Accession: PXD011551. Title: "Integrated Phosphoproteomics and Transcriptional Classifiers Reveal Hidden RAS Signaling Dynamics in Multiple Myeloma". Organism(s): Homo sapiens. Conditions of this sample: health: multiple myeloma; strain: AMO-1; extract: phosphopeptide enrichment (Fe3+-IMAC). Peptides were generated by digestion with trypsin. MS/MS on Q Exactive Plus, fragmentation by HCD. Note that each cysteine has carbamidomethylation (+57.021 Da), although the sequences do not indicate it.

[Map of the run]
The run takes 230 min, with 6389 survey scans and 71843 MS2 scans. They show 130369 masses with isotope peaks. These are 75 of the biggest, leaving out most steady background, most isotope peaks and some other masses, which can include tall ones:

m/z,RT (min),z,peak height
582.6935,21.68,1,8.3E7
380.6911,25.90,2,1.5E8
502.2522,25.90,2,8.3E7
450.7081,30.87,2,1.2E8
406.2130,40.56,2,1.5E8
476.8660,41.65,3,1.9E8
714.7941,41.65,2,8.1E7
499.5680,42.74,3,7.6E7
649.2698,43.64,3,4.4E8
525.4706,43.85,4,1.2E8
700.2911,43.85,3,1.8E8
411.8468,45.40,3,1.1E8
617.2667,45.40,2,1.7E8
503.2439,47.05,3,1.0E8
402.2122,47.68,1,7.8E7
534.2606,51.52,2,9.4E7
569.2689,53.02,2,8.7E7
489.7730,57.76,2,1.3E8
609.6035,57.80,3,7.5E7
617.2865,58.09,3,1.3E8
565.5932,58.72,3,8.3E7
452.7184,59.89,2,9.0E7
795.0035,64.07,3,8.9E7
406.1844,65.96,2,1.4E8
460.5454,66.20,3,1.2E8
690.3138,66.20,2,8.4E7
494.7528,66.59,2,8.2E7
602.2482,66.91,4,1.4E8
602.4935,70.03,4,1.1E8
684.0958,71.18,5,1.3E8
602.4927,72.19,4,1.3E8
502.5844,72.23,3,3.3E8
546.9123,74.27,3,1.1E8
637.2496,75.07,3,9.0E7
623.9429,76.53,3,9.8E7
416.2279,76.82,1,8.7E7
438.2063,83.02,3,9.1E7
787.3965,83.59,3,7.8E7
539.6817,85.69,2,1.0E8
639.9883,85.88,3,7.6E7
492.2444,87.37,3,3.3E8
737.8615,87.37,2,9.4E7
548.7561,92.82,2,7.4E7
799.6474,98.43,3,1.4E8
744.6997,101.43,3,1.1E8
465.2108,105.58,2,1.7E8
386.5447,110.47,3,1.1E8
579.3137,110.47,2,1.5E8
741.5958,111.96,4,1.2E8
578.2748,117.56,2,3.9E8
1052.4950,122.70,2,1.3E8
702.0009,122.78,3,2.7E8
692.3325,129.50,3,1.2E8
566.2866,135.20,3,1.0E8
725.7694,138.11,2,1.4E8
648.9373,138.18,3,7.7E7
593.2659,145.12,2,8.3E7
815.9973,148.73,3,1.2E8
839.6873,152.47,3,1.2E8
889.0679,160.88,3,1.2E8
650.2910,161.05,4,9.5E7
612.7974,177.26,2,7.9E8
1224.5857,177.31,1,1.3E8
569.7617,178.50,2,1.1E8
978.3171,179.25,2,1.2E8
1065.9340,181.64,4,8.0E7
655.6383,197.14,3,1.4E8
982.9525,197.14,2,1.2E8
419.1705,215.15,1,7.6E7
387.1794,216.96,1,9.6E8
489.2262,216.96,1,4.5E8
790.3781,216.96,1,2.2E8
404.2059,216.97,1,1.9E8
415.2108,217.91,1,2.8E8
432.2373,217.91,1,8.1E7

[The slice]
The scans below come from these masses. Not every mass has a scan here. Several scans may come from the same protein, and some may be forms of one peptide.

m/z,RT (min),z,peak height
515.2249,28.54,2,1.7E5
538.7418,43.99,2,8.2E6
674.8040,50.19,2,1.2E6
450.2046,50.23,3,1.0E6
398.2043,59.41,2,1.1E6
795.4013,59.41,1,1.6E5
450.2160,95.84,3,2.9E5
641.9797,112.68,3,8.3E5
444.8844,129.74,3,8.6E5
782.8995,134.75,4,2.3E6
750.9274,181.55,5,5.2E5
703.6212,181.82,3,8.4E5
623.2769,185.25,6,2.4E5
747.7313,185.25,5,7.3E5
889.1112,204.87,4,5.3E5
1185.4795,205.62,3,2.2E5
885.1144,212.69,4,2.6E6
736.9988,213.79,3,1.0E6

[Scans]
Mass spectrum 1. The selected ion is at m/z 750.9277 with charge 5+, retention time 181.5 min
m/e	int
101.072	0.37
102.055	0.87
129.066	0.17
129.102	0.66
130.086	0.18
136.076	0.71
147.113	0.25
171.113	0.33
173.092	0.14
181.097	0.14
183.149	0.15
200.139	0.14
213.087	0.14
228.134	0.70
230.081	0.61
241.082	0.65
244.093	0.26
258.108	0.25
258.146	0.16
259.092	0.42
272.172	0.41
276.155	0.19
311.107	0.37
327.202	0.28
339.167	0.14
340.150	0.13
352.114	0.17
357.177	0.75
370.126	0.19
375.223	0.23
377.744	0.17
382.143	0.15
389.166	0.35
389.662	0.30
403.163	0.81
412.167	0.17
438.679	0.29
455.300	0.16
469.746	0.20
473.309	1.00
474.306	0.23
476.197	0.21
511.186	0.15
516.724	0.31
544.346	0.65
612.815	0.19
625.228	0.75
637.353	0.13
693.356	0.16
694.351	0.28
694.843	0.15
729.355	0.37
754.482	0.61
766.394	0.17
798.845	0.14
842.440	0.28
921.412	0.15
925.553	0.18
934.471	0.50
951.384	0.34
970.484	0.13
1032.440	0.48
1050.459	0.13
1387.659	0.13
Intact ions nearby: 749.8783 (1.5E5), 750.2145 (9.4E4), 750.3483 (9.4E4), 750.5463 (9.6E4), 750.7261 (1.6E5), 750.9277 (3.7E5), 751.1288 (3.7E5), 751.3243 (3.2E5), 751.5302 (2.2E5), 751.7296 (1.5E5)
Ions assigned:
y1 +K: 147.113
y4 +PTK: 473.309
y5 +A: 544.346
y7 +PI: 754.482
y7++: 377.744
y9 +GN: 925.553
y16++: 921.412
b2 +YM(ox): 311.107
b3 +A: 382.143
b4 +E: 511.186
b5 +N: 625.228
b9: 951.384
b10 +V: 1050.459
y1-H2O: 129.102
y1-NH3: 130.086
y4-H2O: 455.300
y12-H3PO4++: 612.815
y13-H3PO4++: 694.351
y14-H2O++: 798.845
b10-H2O: 1032.440
int(AGV): 228.134
int(VVQ): 327.202
int(VQE-H2O): 339.167
int(VQE): 357.177
immonium Q: 101.072
immonium E: 102.055
immonium Y: 136.076
Candidate peptides:
#1 YM(ox)AENPTAGVVQEEEEDNLEYDS(ph)DGNPIAPTKK as its M+1 isotope (90%)
From: ATP-dependent RNA helicase DDX42 (DDX42, Q86XP3)

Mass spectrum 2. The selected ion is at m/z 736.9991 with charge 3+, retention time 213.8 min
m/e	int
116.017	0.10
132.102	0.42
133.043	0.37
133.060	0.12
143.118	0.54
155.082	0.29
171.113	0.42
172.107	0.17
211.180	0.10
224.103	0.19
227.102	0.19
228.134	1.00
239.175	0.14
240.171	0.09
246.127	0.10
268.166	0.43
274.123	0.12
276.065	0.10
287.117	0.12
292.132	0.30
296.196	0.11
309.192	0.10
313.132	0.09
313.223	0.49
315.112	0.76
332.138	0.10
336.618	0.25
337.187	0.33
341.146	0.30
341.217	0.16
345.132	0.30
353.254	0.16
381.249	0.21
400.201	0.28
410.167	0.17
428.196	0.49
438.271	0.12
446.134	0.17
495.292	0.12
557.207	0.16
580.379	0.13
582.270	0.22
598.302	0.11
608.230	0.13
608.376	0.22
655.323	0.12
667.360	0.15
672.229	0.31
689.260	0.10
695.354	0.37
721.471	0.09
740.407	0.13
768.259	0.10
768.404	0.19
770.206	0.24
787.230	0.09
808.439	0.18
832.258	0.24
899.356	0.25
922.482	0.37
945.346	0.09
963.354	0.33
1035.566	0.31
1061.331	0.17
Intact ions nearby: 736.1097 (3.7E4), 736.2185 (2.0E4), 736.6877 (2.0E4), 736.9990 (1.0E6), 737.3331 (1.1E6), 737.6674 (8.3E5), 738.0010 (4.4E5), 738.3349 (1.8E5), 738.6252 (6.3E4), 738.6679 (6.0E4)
Ions assigned:
y1 +I: 132.102
y2 +C: 292.132
y8: 1061.331
b2 +GL: 171.113
b3 +G: 228.134
b4 +L: 341.217
b5 +P: 438.271
b6 +G: 495.292
b7 +C: 655.323
b8 +I: 768.404
b10 +PG: 922.482
b11 +L: 1035.566
y2-H2O: 274.123
y8-H3PO4: 963.354
a2: 143.118
a4: 313.223
int(GLP): 268.166
int(PGC): 315.112
int(PEN): 341.146
int(LGLP): 381.249
int(LPGC): 428.196
int(PGCIPG): 582.270
int(PENS(ph)M(ox)D): 770.206
immonium C(cam): 133.043
Candidate peptides:
#1 GLGLPGCIPGLLPENS(ph)M(ox)DCI (99%)
From: Histone chaperone ASF1B (ASF1B, Q9NVP2)

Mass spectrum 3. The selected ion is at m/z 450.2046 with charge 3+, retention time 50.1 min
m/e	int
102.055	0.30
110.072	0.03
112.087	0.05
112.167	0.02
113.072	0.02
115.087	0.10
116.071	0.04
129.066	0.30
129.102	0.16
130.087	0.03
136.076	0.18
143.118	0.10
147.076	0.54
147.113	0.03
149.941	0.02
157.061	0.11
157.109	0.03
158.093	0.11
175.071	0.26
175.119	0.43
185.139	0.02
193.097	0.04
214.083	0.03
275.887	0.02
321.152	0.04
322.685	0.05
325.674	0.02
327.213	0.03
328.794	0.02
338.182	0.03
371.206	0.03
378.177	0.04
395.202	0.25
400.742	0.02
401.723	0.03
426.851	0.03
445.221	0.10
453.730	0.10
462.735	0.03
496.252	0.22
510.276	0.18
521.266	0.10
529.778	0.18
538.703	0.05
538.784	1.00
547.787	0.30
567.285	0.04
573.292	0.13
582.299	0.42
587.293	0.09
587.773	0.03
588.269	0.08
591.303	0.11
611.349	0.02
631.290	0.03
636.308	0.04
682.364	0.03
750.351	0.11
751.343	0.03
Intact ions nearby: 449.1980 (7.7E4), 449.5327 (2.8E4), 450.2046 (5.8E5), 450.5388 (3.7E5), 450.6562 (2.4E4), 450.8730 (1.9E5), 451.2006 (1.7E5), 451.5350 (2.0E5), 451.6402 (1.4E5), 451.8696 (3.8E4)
Ions assigned:
y1 +R: 175.119
y2 +Y: 338.182
y3 +G: 395.202
y4 +T: 496.252
y5 +A: 567.285
y10++: 587.773
y11++ +S: 631.290
b2 +SS: 175.071
y1-H2O: 157.109
y1-NH3: 158.093
y3-NH3: 378.177
y6-H3PO4: 636.308
y7-H3PO4: 750.351
y8-H3PO4++: 453.730
y9-H3PO4++: 510.276
y10-H3PO4++: 538.784
y11-H3PO4++: 582.299
b2-H2O: 157.061
b3-H2O: 214.083
a2: 147.076
int(GLR): 327.213
immonium R-NH3: 112.087
immonium Y: 136.076
Candidate peptides:
#1 SSGLRNS(ph)ATGYR (99%)
From: Leucyl-cystinyl aminopeptidase (LNPEP, Q9UIQ6)

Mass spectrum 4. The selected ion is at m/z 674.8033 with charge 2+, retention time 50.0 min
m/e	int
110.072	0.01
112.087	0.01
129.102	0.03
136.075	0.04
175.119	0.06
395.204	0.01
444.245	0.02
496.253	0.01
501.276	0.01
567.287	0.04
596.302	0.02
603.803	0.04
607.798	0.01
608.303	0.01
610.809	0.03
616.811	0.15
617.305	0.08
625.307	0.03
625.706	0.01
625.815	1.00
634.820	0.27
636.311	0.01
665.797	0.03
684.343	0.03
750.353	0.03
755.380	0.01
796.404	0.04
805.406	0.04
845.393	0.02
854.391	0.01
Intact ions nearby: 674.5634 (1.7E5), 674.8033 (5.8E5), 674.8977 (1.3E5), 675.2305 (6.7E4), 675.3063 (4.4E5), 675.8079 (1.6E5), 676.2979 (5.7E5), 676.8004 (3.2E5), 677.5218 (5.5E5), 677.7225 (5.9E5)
The same neutral mass as scan 3, in a different charge state and at about the same time. Shared peaks include that scan's y1, y3, y4 and y5.
Ions assigned:
y1 +R: 175.119
y3 +GY: 395.204
y4 +T: 496.253
y5 +A: 567.287
b5: 501.276
y6-H3PO4: 636.311
y7-H3PO4: 750.353
b7-H3PO4: 684.343
b8-H3PO4: 755.380
parent-H3PO4++: 625.815
parent-H2O++: 665.797
immonium R-NH3: 112.087
immonium Y: 136.075
Candidate peptides:
#1 SSGLRNS(ph)ATGYR (98%)
From: Leucyl-cystinyl aminopeptidase (LNPEP, Q9UIQ6)

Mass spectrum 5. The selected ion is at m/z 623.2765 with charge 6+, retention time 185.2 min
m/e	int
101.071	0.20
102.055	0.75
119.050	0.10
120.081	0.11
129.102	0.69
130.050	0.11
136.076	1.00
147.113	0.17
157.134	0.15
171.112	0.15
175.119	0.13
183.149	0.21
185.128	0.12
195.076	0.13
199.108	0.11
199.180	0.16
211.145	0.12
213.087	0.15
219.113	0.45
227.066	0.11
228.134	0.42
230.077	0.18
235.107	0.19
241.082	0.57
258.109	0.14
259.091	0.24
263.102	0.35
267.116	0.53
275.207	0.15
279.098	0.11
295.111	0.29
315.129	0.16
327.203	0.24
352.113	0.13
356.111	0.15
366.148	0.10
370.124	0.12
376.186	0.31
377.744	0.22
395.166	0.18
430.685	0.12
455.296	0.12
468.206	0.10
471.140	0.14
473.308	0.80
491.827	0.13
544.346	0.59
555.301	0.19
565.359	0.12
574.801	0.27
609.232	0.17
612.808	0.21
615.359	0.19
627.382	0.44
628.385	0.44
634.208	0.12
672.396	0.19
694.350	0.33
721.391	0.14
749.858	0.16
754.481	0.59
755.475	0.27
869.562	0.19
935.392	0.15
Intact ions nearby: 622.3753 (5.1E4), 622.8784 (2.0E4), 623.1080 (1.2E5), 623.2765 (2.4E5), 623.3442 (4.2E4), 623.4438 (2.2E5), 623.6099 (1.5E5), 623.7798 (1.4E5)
Ions assigned:
y1 +K: 147.113
y2 +K: 275.207
y4 +PT: 473.308
y5 +A: 544.346
y7 +PI: 754.481
y7++: 377.744
b2 +YM: 295.111
b3 +A: 366.148
b5 +EN: 609.232
b9: 935.392
y1-H2O: 129.102
y4-H2O: 455.296
y11-H3PO4++: 555.301
y12-H3PO4++: 612.808
y13-H3PO4++: 694.350
a2: 267.116
int(AGV): 228.134
int(AEN): 315.129
int(VVQ): 327.203
immonium Q: 101.071
immonium E: 102.055
immonium Y: 136.076
Candidate peptides:
#1 YMAENPTAGVVQEEEEDNLEYDS(ph)DGNPIAPTKK as its M+1 isotope (90%)
From: ATP-dependent RNA helicase DDX42 (DDX42, Q86XP3)

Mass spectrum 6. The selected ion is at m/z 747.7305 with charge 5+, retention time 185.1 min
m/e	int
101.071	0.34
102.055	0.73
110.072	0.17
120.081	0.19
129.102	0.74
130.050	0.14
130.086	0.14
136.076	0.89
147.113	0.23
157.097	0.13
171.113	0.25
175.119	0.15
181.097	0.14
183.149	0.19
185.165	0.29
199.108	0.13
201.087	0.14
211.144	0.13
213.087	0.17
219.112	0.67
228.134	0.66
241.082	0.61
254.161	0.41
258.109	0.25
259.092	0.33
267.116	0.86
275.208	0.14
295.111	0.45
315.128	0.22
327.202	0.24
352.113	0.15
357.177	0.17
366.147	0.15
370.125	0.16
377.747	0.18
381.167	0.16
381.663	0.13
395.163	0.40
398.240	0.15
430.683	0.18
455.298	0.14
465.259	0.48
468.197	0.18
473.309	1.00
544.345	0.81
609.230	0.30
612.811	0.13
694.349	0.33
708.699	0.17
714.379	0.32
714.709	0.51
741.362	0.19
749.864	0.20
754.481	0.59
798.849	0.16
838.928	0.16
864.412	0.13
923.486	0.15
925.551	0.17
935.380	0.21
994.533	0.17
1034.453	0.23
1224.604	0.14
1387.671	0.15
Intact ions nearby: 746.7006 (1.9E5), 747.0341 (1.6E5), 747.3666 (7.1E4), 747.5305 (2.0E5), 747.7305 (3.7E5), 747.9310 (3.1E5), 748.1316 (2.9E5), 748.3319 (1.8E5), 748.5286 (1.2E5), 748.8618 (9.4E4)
Ions assigned:
y1 +K: 147.113
y2 +K: 275.208
y4 +PT: 473.309
y5 +A: 544.345
y7 +PI: 754.481
y7++: 377.747
y9 +GN: 925.551
b2 +YM: 295.111
b3 +A: 366.147
b5 +EN: 609.230
b9: 935.380
b10 +V: 1034.453
y1-H2O: 129.102
y1-NH3: 130.086
y4-H2O: 455.298
y12-H3PO4: 1224.604
y12-H3PO4++: 612.811
y13-H3PO4: 1387.671
y13-H3PO4++: 694.349
y14-H2O++: 798.849
a2: 267.116
int(AGV): 228.134
int(AEN): 315.128
int(VVQ): 327.202
int(VQE): 357.177
int(APTK): 398.240
immonium Q: 101.071
immonium E: 102.055
immonium Y: 136.076
Candidate peptides:
#1 YMAENPTAGVVQEEEEDNLEYDS(ph)DGNPIAPTKK as its M+1 isotope (85%)
#2 none of these (15%)
From: ATP-dependent RNA helicase DDX42 (DDX42, Q86XP3)

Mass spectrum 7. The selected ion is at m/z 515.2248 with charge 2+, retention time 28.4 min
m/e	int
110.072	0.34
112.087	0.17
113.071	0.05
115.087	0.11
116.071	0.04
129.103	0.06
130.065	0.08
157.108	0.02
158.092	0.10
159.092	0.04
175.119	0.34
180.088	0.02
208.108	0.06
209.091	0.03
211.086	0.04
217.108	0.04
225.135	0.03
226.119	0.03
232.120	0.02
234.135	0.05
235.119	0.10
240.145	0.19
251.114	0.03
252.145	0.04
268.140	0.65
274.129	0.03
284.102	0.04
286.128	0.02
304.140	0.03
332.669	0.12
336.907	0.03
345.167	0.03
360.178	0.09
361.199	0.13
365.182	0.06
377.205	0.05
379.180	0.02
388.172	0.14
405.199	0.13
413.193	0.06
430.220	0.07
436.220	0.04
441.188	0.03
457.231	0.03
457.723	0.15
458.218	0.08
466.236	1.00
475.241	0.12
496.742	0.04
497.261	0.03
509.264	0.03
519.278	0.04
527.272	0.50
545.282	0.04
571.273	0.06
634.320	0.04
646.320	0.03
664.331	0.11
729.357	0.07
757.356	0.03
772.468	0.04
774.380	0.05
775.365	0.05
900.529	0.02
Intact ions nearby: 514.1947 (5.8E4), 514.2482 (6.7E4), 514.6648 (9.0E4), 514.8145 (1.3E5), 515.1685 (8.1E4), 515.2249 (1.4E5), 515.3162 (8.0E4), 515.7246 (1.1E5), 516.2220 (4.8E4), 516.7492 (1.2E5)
Ions assigned: no ion series assigned
Candidate peptides: unidentified

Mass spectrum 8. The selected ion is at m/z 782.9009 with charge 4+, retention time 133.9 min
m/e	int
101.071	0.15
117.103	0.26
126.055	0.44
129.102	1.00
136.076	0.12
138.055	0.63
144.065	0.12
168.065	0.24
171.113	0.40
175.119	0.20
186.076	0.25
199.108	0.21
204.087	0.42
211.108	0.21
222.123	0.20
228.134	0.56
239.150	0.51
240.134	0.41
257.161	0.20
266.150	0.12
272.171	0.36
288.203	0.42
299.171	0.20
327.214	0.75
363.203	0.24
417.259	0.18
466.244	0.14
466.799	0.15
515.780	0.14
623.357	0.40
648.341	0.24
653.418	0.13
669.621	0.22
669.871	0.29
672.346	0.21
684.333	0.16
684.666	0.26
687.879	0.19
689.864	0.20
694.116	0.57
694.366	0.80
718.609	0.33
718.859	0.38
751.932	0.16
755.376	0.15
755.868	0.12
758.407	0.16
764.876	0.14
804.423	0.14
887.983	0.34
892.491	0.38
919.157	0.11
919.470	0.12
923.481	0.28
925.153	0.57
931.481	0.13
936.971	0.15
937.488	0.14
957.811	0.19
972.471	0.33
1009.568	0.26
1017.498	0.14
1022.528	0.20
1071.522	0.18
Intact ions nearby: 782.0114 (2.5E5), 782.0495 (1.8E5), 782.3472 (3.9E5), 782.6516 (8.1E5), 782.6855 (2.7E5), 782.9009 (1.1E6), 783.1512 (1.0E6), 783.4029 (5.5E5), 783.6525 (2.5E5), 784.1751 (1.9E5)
Ions assigned: no ion series assigned
Candidate peptides: no reliable match

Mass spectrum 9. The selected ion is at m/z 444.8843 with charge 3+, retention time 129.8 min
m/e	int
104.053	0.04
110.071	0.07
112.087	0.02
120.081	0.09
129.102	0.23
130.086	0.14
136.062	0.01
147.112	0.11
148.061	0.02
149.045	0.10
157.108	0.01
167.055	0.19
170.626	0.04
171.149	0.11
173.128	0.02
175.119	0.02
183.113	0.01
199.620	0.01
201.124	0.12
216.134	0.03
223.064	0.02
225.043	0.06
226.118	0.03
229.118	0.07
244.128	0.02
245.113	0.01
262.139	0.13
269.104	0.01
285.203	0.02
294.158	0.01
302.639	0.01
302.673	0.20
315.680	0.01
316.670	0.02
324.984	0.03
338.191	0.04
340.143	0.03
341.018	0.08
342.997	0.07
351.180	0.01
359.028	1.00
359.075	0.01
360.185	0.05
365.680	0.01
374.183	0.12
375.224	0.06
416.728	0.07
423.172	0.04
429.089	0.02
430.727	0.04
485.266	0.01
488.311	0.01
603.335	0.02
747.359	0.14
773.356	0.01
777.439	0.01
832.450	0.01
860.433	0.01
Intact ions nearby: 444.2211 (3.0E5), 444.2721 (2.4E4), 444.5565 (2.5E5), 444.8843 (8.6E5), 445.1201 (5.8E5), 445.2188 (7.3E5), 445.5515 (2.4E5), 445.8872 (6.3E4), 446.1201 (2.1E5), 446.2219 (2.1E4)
Ions assigned:
y1 +K: 147.112
y2 +D: 262.139
y3 +I: 375.224
y4 +I: 488.311
y5 +D: 603.335
b2 +RK: 285.203
b6++: 423.172
y1-H2O: 129.102
y1-NH3: 130.086
y2-H2O: 244.128
y2-NH3: 245.113
b3-H2O++: 199.620
b4-H3PO4: 485.266
b5-H3PO4++: 316.670
b6-H3PO4: 747.359
b6-H3PO4++: 374.183
b7-H3PO4++: 430.727
immonium M: 104.053
immonium R-NH3: 112.087
immonium F: 120.081
Candidate peptides:
#1 RKMS(ph)FDIIDK (99%)
From: SURP and G-patch domain-containing protein 2 (SUGP2, Q8IX01)

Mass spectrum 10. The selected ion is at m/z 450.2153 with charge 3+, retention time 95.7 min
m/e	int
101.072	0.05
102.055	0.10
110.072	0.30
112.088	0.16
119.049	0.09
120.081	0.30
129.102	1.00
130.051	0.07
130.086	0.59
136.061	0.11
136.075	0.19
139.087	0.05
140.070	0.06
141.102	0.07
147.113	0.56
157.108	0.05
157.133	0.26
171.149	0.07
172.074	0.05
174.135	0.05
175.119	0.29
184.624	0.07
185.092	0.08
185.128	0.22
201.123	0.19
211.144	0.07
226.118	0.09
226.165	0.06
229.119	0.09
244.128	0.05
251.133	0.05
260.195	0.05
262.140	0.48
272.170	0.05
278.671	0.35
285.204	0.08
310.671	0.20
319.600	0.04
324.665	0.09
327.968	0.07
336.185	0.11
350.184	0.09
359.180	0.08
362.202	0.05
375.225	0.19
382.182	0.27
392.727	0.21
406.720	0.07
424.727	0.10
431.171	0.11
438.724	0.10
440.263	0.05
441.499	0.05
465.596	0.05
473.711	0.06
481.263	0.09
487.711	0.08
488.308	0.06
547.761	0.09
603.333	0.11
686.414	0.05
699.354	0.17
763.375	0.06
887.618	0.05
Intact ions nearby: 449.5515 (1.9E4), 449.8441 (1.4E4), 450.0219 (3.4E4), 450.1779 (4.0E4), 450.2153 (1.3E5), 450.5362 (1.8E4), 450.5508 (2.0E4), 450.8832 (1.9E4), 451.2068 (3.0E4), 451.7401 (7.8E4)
Against scan 9, this peptide measures about 15.99 Da heavier. The peaks in common include scan 9's b2, y1, y2, y3, y4 and y5. Moved by the same mass, divided by the ion's charge: scan 9's b6++ to 431.171.
Ions assigned:
y1 +K: 147.113
y2 +D: 262.140
y3 +I: 375.225
y4 +I: 488.308
y5 +D: 603.333
b2 +RK: 285.204
b6++: 431.171
b7++ +I: 487.711
y1-H2O: 129.102
y1-NH3: 130.086
y2-H2O: 244.128
b4-H3PO4++: 251.133
b5-H3PO4++: 324.665
b6-H3PO4++: 382.182
b7-H3PO4++: 438.724
immonium R-NH3: 112.088
immonium F: 120.081
Candidate peptides:
#1 RKM(ox)S(ph)FDIIDK (99%)
From: SURP and G-patch domain-containing protein 2 (SUGP2, Q8IX01)

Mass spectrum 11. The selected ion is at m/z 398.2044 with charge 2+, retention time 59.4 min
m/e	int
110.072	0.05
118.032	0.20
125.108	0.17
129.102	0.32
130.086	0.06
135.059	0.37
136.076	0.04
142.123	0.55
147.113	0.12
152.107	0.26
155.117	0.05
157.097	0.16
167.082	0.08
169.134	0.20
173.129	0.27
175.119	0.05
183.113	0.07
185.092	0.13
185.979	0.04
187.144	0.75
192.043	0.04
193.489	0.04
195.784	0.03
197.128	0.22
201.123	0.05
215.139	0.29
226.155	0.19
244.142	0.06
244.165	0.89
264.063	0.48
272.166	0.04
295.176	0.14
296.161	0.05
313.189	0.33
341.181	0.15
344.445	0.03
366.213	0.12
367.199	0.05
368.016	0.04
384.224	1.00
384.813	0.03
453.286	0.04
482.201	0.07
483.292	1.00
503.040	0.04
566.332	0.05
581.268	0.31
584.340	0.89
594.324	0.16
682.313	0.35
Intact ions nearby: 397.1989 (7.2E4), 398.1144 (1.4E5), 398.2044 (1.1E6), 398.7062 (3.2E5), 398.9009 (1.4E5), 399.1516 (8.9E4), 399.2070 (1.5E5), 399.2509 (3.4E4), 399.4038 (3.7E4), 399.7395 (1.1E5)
Ions assigned:
y1 +K: 147.113
y2 +P: 244.165
y4 +AS(ph): 482.201
y5 +V: 581.268
y6 +T: 682.313
b2 +LT: 215.139
y1-H2O: 129.102
y1-NH3: 130.086
y2-H2O: 226.155
y3-H3PO4: 313.189
y4-H3PO4: 384.224
y5-H3PO4: 483.292
y6-H3PO4: 584.340
b2-H2O: 197.128
a2: 187.144
int(TV-CO): 173.129
int(TV-H2O): 183.113
int(TV): 201.123
Candidate peptides:
#1 LTVAS(ph)PK (99%)
From: Ankyrin repeat domain-containing protein 17 (ANKRD17, O75179)

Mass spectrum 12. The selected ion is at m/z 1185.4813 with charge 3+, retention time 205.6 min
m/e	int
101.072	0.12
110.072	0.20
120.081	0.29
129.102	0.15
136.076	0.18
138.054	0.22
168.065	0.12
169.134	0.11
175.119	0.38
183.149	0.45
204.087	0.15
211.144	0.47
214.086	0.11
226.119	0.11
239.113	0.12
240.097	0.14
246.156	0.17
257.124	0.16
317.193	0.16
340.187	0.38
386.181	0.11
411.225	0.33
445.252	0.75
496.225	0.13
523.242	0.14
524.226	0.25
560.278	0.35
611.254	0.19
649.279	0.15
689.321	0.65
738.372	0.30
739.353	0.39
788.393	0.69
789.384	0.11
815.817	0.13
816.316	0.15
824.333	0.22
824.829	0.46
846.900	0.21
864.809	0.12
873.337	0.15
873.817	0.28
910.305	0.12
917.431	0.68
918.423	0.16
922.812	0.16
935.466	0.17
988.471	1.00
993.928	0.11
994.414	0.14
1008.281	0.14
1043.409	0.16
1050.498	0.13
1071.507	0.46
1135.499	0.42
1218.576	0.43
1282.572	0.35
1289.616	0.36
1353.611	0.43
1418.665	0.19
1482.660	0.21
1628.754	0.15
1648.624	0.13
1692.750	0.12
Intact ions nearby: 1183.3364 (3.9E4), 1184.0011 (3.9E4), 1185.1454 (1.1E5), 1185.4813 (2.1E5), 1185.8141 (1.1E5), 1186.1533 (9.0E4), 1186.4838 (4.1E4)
Ions assigned:
y1 +R: 175.119
y2 +A: 246.156
y3 +A: 317.193
y4 +Q: 445.252
y5 +D: 560.278
y6 +E: 689.321
y7 +V: 788.393
y8 +E: 917.431
y9 +A: 988.471
y10 +M(ox): 1135.499
y11 +F: 1282.572
y12 +A: 1353.611
y13 +E: 1482.660
y15++ +PL: 846.900
b2 +QQ: 257.124
y10-CH4SO: 1071.507
y11-CH4SO: 1218.576
y12-CH4SO: 1289.616
b2-H2O: 239.113
b2-NH3: 240.097
b3-H2O: 386.181
b4-H2O: 523.242
b4-NH3: 524.226
b5-NH3: 611.254
b6-H2O: 738.372
b6-NH3: 739.353
b8-NH3: 935.466
b9-NH3: 1050.498
b14-H3PO4: 1648.624
b15-NH3++: 922.812
a1: 101.072
int(PL-CO): 183.149
int(PL): 211.144
int(PLE): 340.187
int(PLEA): 411.225
immonium H: 110.072
immonium F: 120.081
Candidate peptides:
#1 QQFHSKPVDS(ph)DS(ph)DDDPLEAFM(ox)AEVEDQAAR as its M+1 isotope (98%)
From: ATP-dependent RNA helicase DDX42 (DDX42, Q86XP3)

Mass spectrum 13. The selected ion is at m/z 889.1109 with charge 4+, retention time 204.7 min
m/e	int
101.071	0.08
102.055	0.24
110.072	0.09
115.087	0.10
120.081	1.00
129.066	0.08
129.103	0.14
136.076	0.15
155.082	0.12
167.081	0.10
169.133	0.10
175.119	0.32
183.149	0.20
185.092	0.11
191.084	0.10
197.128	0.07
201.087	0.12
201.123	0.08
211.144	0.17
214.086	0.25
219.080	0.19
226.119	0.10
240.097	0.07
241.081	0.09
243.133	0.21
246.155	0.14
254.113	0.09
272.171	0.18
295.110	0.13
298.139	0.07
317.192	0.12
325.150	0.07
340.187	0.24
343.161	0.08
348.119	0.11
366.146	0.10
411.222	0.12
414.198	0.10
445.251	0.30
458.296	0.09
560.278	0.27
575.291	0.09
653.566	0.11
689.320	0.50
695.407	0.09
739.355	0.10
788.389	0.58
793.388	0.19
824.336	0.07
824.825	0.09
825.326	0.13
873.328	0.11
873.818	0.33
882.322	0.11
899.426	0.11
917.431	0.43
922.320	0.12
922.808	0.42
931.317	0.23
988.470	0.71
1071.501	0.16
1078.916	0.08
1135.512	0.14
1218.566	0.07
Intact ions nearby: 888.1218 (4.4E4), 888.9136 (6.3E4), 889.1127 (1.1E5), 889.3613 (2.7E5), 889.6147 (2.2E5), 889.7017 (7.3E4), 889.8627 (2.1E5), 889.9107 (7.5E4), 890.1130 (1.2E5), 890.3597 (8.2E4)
Ions assigned:
y1 +R: 175.119
y2 +A: 246.155
y3 +A: 317.192
y4 +Q: 445.251
y5 +D: 560.278
y6 +E: 689.320
y7 +V: 788.389
y8 +E: 917.431
y9 +A: 988.470
y10 +M(ox): 1135.512
b15++: 931.317
b16+++ +P: 653.566
y8-H2O: 899.426
y10-CH4SO: 1071.501
y11-CH4SO: 1218.566
b2-NH3: 240.097
b6-NH3: 739.355
b15-H3PO4++: 882.322
b15-H2O++: 922.320
b15-NH3++: 922.808
a1: 101.071
int(PV-CO): 169.133
int(PL-CO): 183.149
int(M(ox)A-CO): 191.084
int(PV): 197.128
int(EA): 201.087
int(PL): 211.144
int(M(ox)A): 219.080
int(LE): 243.133
int(FM(ox)): 295.110
int(PLE): 340.187
int(AFM(ox)): 366.146
int(PLEA): 411.222
immonium E: 102.055
immonium H: 110.072
immonium F: 120.081
Candidate peptides:
#1 QQFHSKPVDS(ph)DS(ph)DDDPLEAFM(ox)AEVEDQAAR (55%)
#2 QQFHS(ph)KPVDS(ph)DSDDDPLEAFM(ox)AEVEDQAAR (20%)
#3 QQFHS(ph)KPVDSDS(ph)DDDPLEAFM(ox)AEVEDQAAR (15%)
From: ATP-dependent RNA helicase DDX42 (DDX42, Q86XP3)

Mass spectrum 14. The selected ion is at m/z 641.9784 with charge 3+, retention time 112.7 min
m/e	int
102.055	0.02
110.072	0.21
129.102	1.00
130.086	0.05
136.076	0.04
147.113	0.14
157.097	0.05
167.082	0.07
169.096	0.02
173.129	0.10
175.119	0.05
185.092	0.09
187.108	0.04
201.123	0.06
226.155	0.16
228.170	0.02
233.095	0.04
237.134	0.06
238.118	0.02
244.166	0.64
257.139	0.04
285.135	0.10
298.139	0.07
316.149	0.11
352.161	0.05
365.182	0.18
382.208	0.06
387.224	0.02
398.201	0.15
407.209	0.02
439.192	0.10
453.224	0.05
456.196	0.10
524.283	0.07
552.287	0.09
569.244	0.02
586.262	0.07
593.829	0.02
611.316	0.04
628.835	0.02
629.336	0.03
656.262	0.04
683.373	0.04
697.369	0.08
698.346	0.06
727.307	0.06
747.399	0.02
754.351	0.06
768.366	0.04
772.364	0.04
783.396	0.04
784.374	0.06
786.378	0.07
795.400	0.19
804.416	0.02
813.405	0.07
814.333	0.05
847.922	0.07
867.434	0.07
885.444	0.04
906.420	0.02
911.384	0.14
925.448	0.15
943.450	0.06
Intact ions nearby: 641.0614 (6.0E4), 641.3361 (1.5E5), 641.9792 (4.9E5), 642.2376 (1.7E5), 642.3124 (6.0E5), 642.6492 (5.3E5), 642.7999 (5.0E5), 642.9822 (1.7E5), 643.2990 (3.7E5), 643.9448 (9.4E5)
Ions assigned:
y1 +K: 147.113
y2 +P: 244.166
y6: 656.262
y7 +A: 727.307
y8 +S: 814.333
y9 +P: 911.384
y9++: 456.196
b2 +IS: 201.123
b3 +D: 316.149
b7: 786.378
b8 +V: 885.444
y1-H2O: 129.102
y1-NH3: 130.086
y2-H2O: 226.155
y3-H3PO4++: 157.097
y9-H3PO4: 813.405
y9-H3PO4++: 407.209
b3-H2O: 298.139
b7-H2O: 768.366
b8-H2O: 867.434
a2: 173.129
int(DVH): 352.161
int(SDVH): 439.192
immonium H: 110.072
Candidate peptides:
#1 ISDVHFSVKPSASASS(ph)PK (85%)
#2 ISDVHFSVKPSASAS(ph)SPK (10%)
#3 ISDVHFSVKPSAS(ph)ASSPK (5%)
From: Chromobox protein homolog 6 (CBX6, O95503)

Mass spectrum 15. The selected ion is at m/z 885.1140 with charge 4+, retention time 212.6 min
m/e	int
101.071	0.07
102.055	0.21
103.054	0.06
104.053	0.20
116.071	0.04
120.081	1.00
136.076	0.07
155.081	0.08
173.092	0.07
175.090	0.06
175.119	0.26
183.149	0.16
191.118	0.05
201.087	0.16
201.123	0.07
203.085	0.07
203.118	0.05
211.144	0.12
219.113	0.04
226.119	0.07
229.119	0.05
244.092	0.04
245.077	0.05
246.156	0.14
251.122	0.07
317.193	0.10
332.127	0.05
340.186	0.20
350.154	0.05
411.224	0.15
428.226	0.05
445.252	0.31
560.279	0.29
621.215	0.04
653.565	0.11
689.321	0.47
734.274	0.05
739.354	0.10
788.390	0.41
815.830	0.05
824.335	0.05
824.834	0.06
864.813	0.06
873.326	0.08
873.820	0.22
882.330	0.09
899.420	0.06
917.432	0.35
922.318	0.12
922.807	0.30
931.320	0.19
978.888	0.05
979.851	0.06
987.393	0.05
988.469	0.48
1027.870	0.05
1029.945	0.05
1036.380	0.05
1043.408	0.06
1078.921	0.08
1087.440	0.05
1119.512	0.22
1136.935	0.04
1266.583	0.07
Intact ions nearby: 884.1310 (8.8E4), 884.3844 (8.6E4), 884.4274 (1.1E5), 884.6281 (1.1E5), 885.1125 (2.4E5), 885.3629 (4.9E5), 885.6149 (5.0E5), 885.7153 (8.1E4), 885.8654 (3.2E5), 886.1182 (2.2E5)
Ions assigned:
y1 +R: 175.119
y2 +A: 246.156
y3 +A: 317.193
y4 +Q: 445.252
y5 +D: 560.279
y6 +E: 689.321
y7 +V: 788.390
y8 +E: 917.432
y9 +A: 988.469
y10 +M: 1119.512
y11 +F: 1266.583
b15++: 931.320
b15+++: 621.215
b16++ +P: 979.851
b16+++: 653.565
b17++ +L: 1036.380
b18+++ +E: 734.274
y4-NH3: 428.226
y8-H2O: 899.420
b6-NH3: 739.354
b15-H3PO4++: 882.330
b15-H2O++: 922.318
b15-NH3++: 922.807
b17-H3PO4++: 987.393
b17-NH3++: 1027.870
b19-H3PO4++: 1087.440
a1: 101.071
int(EA-CO): 173.092
int(MA-CO): 175.090
int(PL-CO): 183.149
int(AF-CO): 191.118
int(EA): 201.087
int(EV-CO): 201.123
int(MA): 203.085
int(PL): 211.144
int(AF): 219.113
int(EV): 229.119
int(DQ): 244.092
int(ED): 245.077
int(MAE): 332.127
int(PLE): 340.186
int(AFM): 350.154
int(PLEA): 411.224
immonium E: 102.055
immonium M: 104.053
immonium F: 120.081
Candidate peptides:
#1 QQFHSKPVDS(ph)DS(ph)DDDPLEAFMAEVEDQAAR (65%)
#2 QQFHS(ph)KPVDS(ph)DSDDDPLEAFMAEVEDQAAR (15%)
#3 QQFHS(ph)KPVDSDS(ph)DDDPLEAFMAEVEDQAAR (15%)
From: ATP-dependent RNA helicase DDX42 (DDX42, Q86XP3)

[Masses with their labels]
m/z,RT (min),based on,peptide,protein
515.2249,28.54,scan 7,unknown,-
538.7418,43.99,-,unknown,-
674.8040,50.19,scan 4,SSGLRNS(ph)ATGYR,LNPEP
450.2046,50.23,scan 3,SSGLRNS(ph)ATGYR,LNPEP
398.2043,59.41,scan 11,LTVAS(ph)PK,ANKRD17
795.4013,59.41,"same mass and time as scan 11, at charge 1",LTVAS(ph)PK,ANKRD17
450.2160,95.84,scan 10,RKM(ox)S(ph)FDIIDK,SUGP2
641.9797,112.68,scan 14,ISDVHFSVKPSASASS(ph)PK (site uncertain),CBX6
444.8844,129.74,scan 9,RKMS(ph)FDIIDK,SUGP2
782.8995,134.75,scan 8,unknown,-
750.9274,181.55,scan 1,YM(ox)AENPTAGVVQEEEEDNLEYDS(ph)DGNPIAPTKK as its M+1 isotope,DDX42
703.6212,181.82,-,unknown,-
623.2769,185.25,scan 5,YMAENPTAGVVQEEEEDNLEYDS(ph)DGNPIAPTKK as its M+1 isotope,DDX42
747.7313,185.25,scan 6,YMAENPTAGVVQEEEEDNLEYDS(ph)DGNPIAPTKK as its M+1 isotope,DDX42
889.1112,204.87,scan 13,QQFHSKPVDS(ph)DS(ph)DDDPLEAFM(ox)AEVEDQAAR (site uncertain),DDX42
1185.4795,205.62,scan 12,QQFHSKPVDS(ph)DS(ph)DDDPLEAFM(ox)AEVEDQAAR as its M+1 isotope,DDX42
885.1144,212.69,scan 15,QQFHSKPVDS(ph)DS(ph)DDDPLEAFMAEVEDQAAR (site uncertain),DDX42
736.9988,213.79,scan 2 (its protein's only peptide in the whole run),GLGLPGCIPGLLPENS(ph)M(ox)DCI,ASF1B (rests on one peptide)

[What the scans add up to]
- Scans 1, 5, 6, 12, 13 and 15: 2 peptides of ATP-dependent RNA helicase DDX42 (DDX42, Q86XP3). These scans cover residues 100-129 and 163-195 of its 938 residues.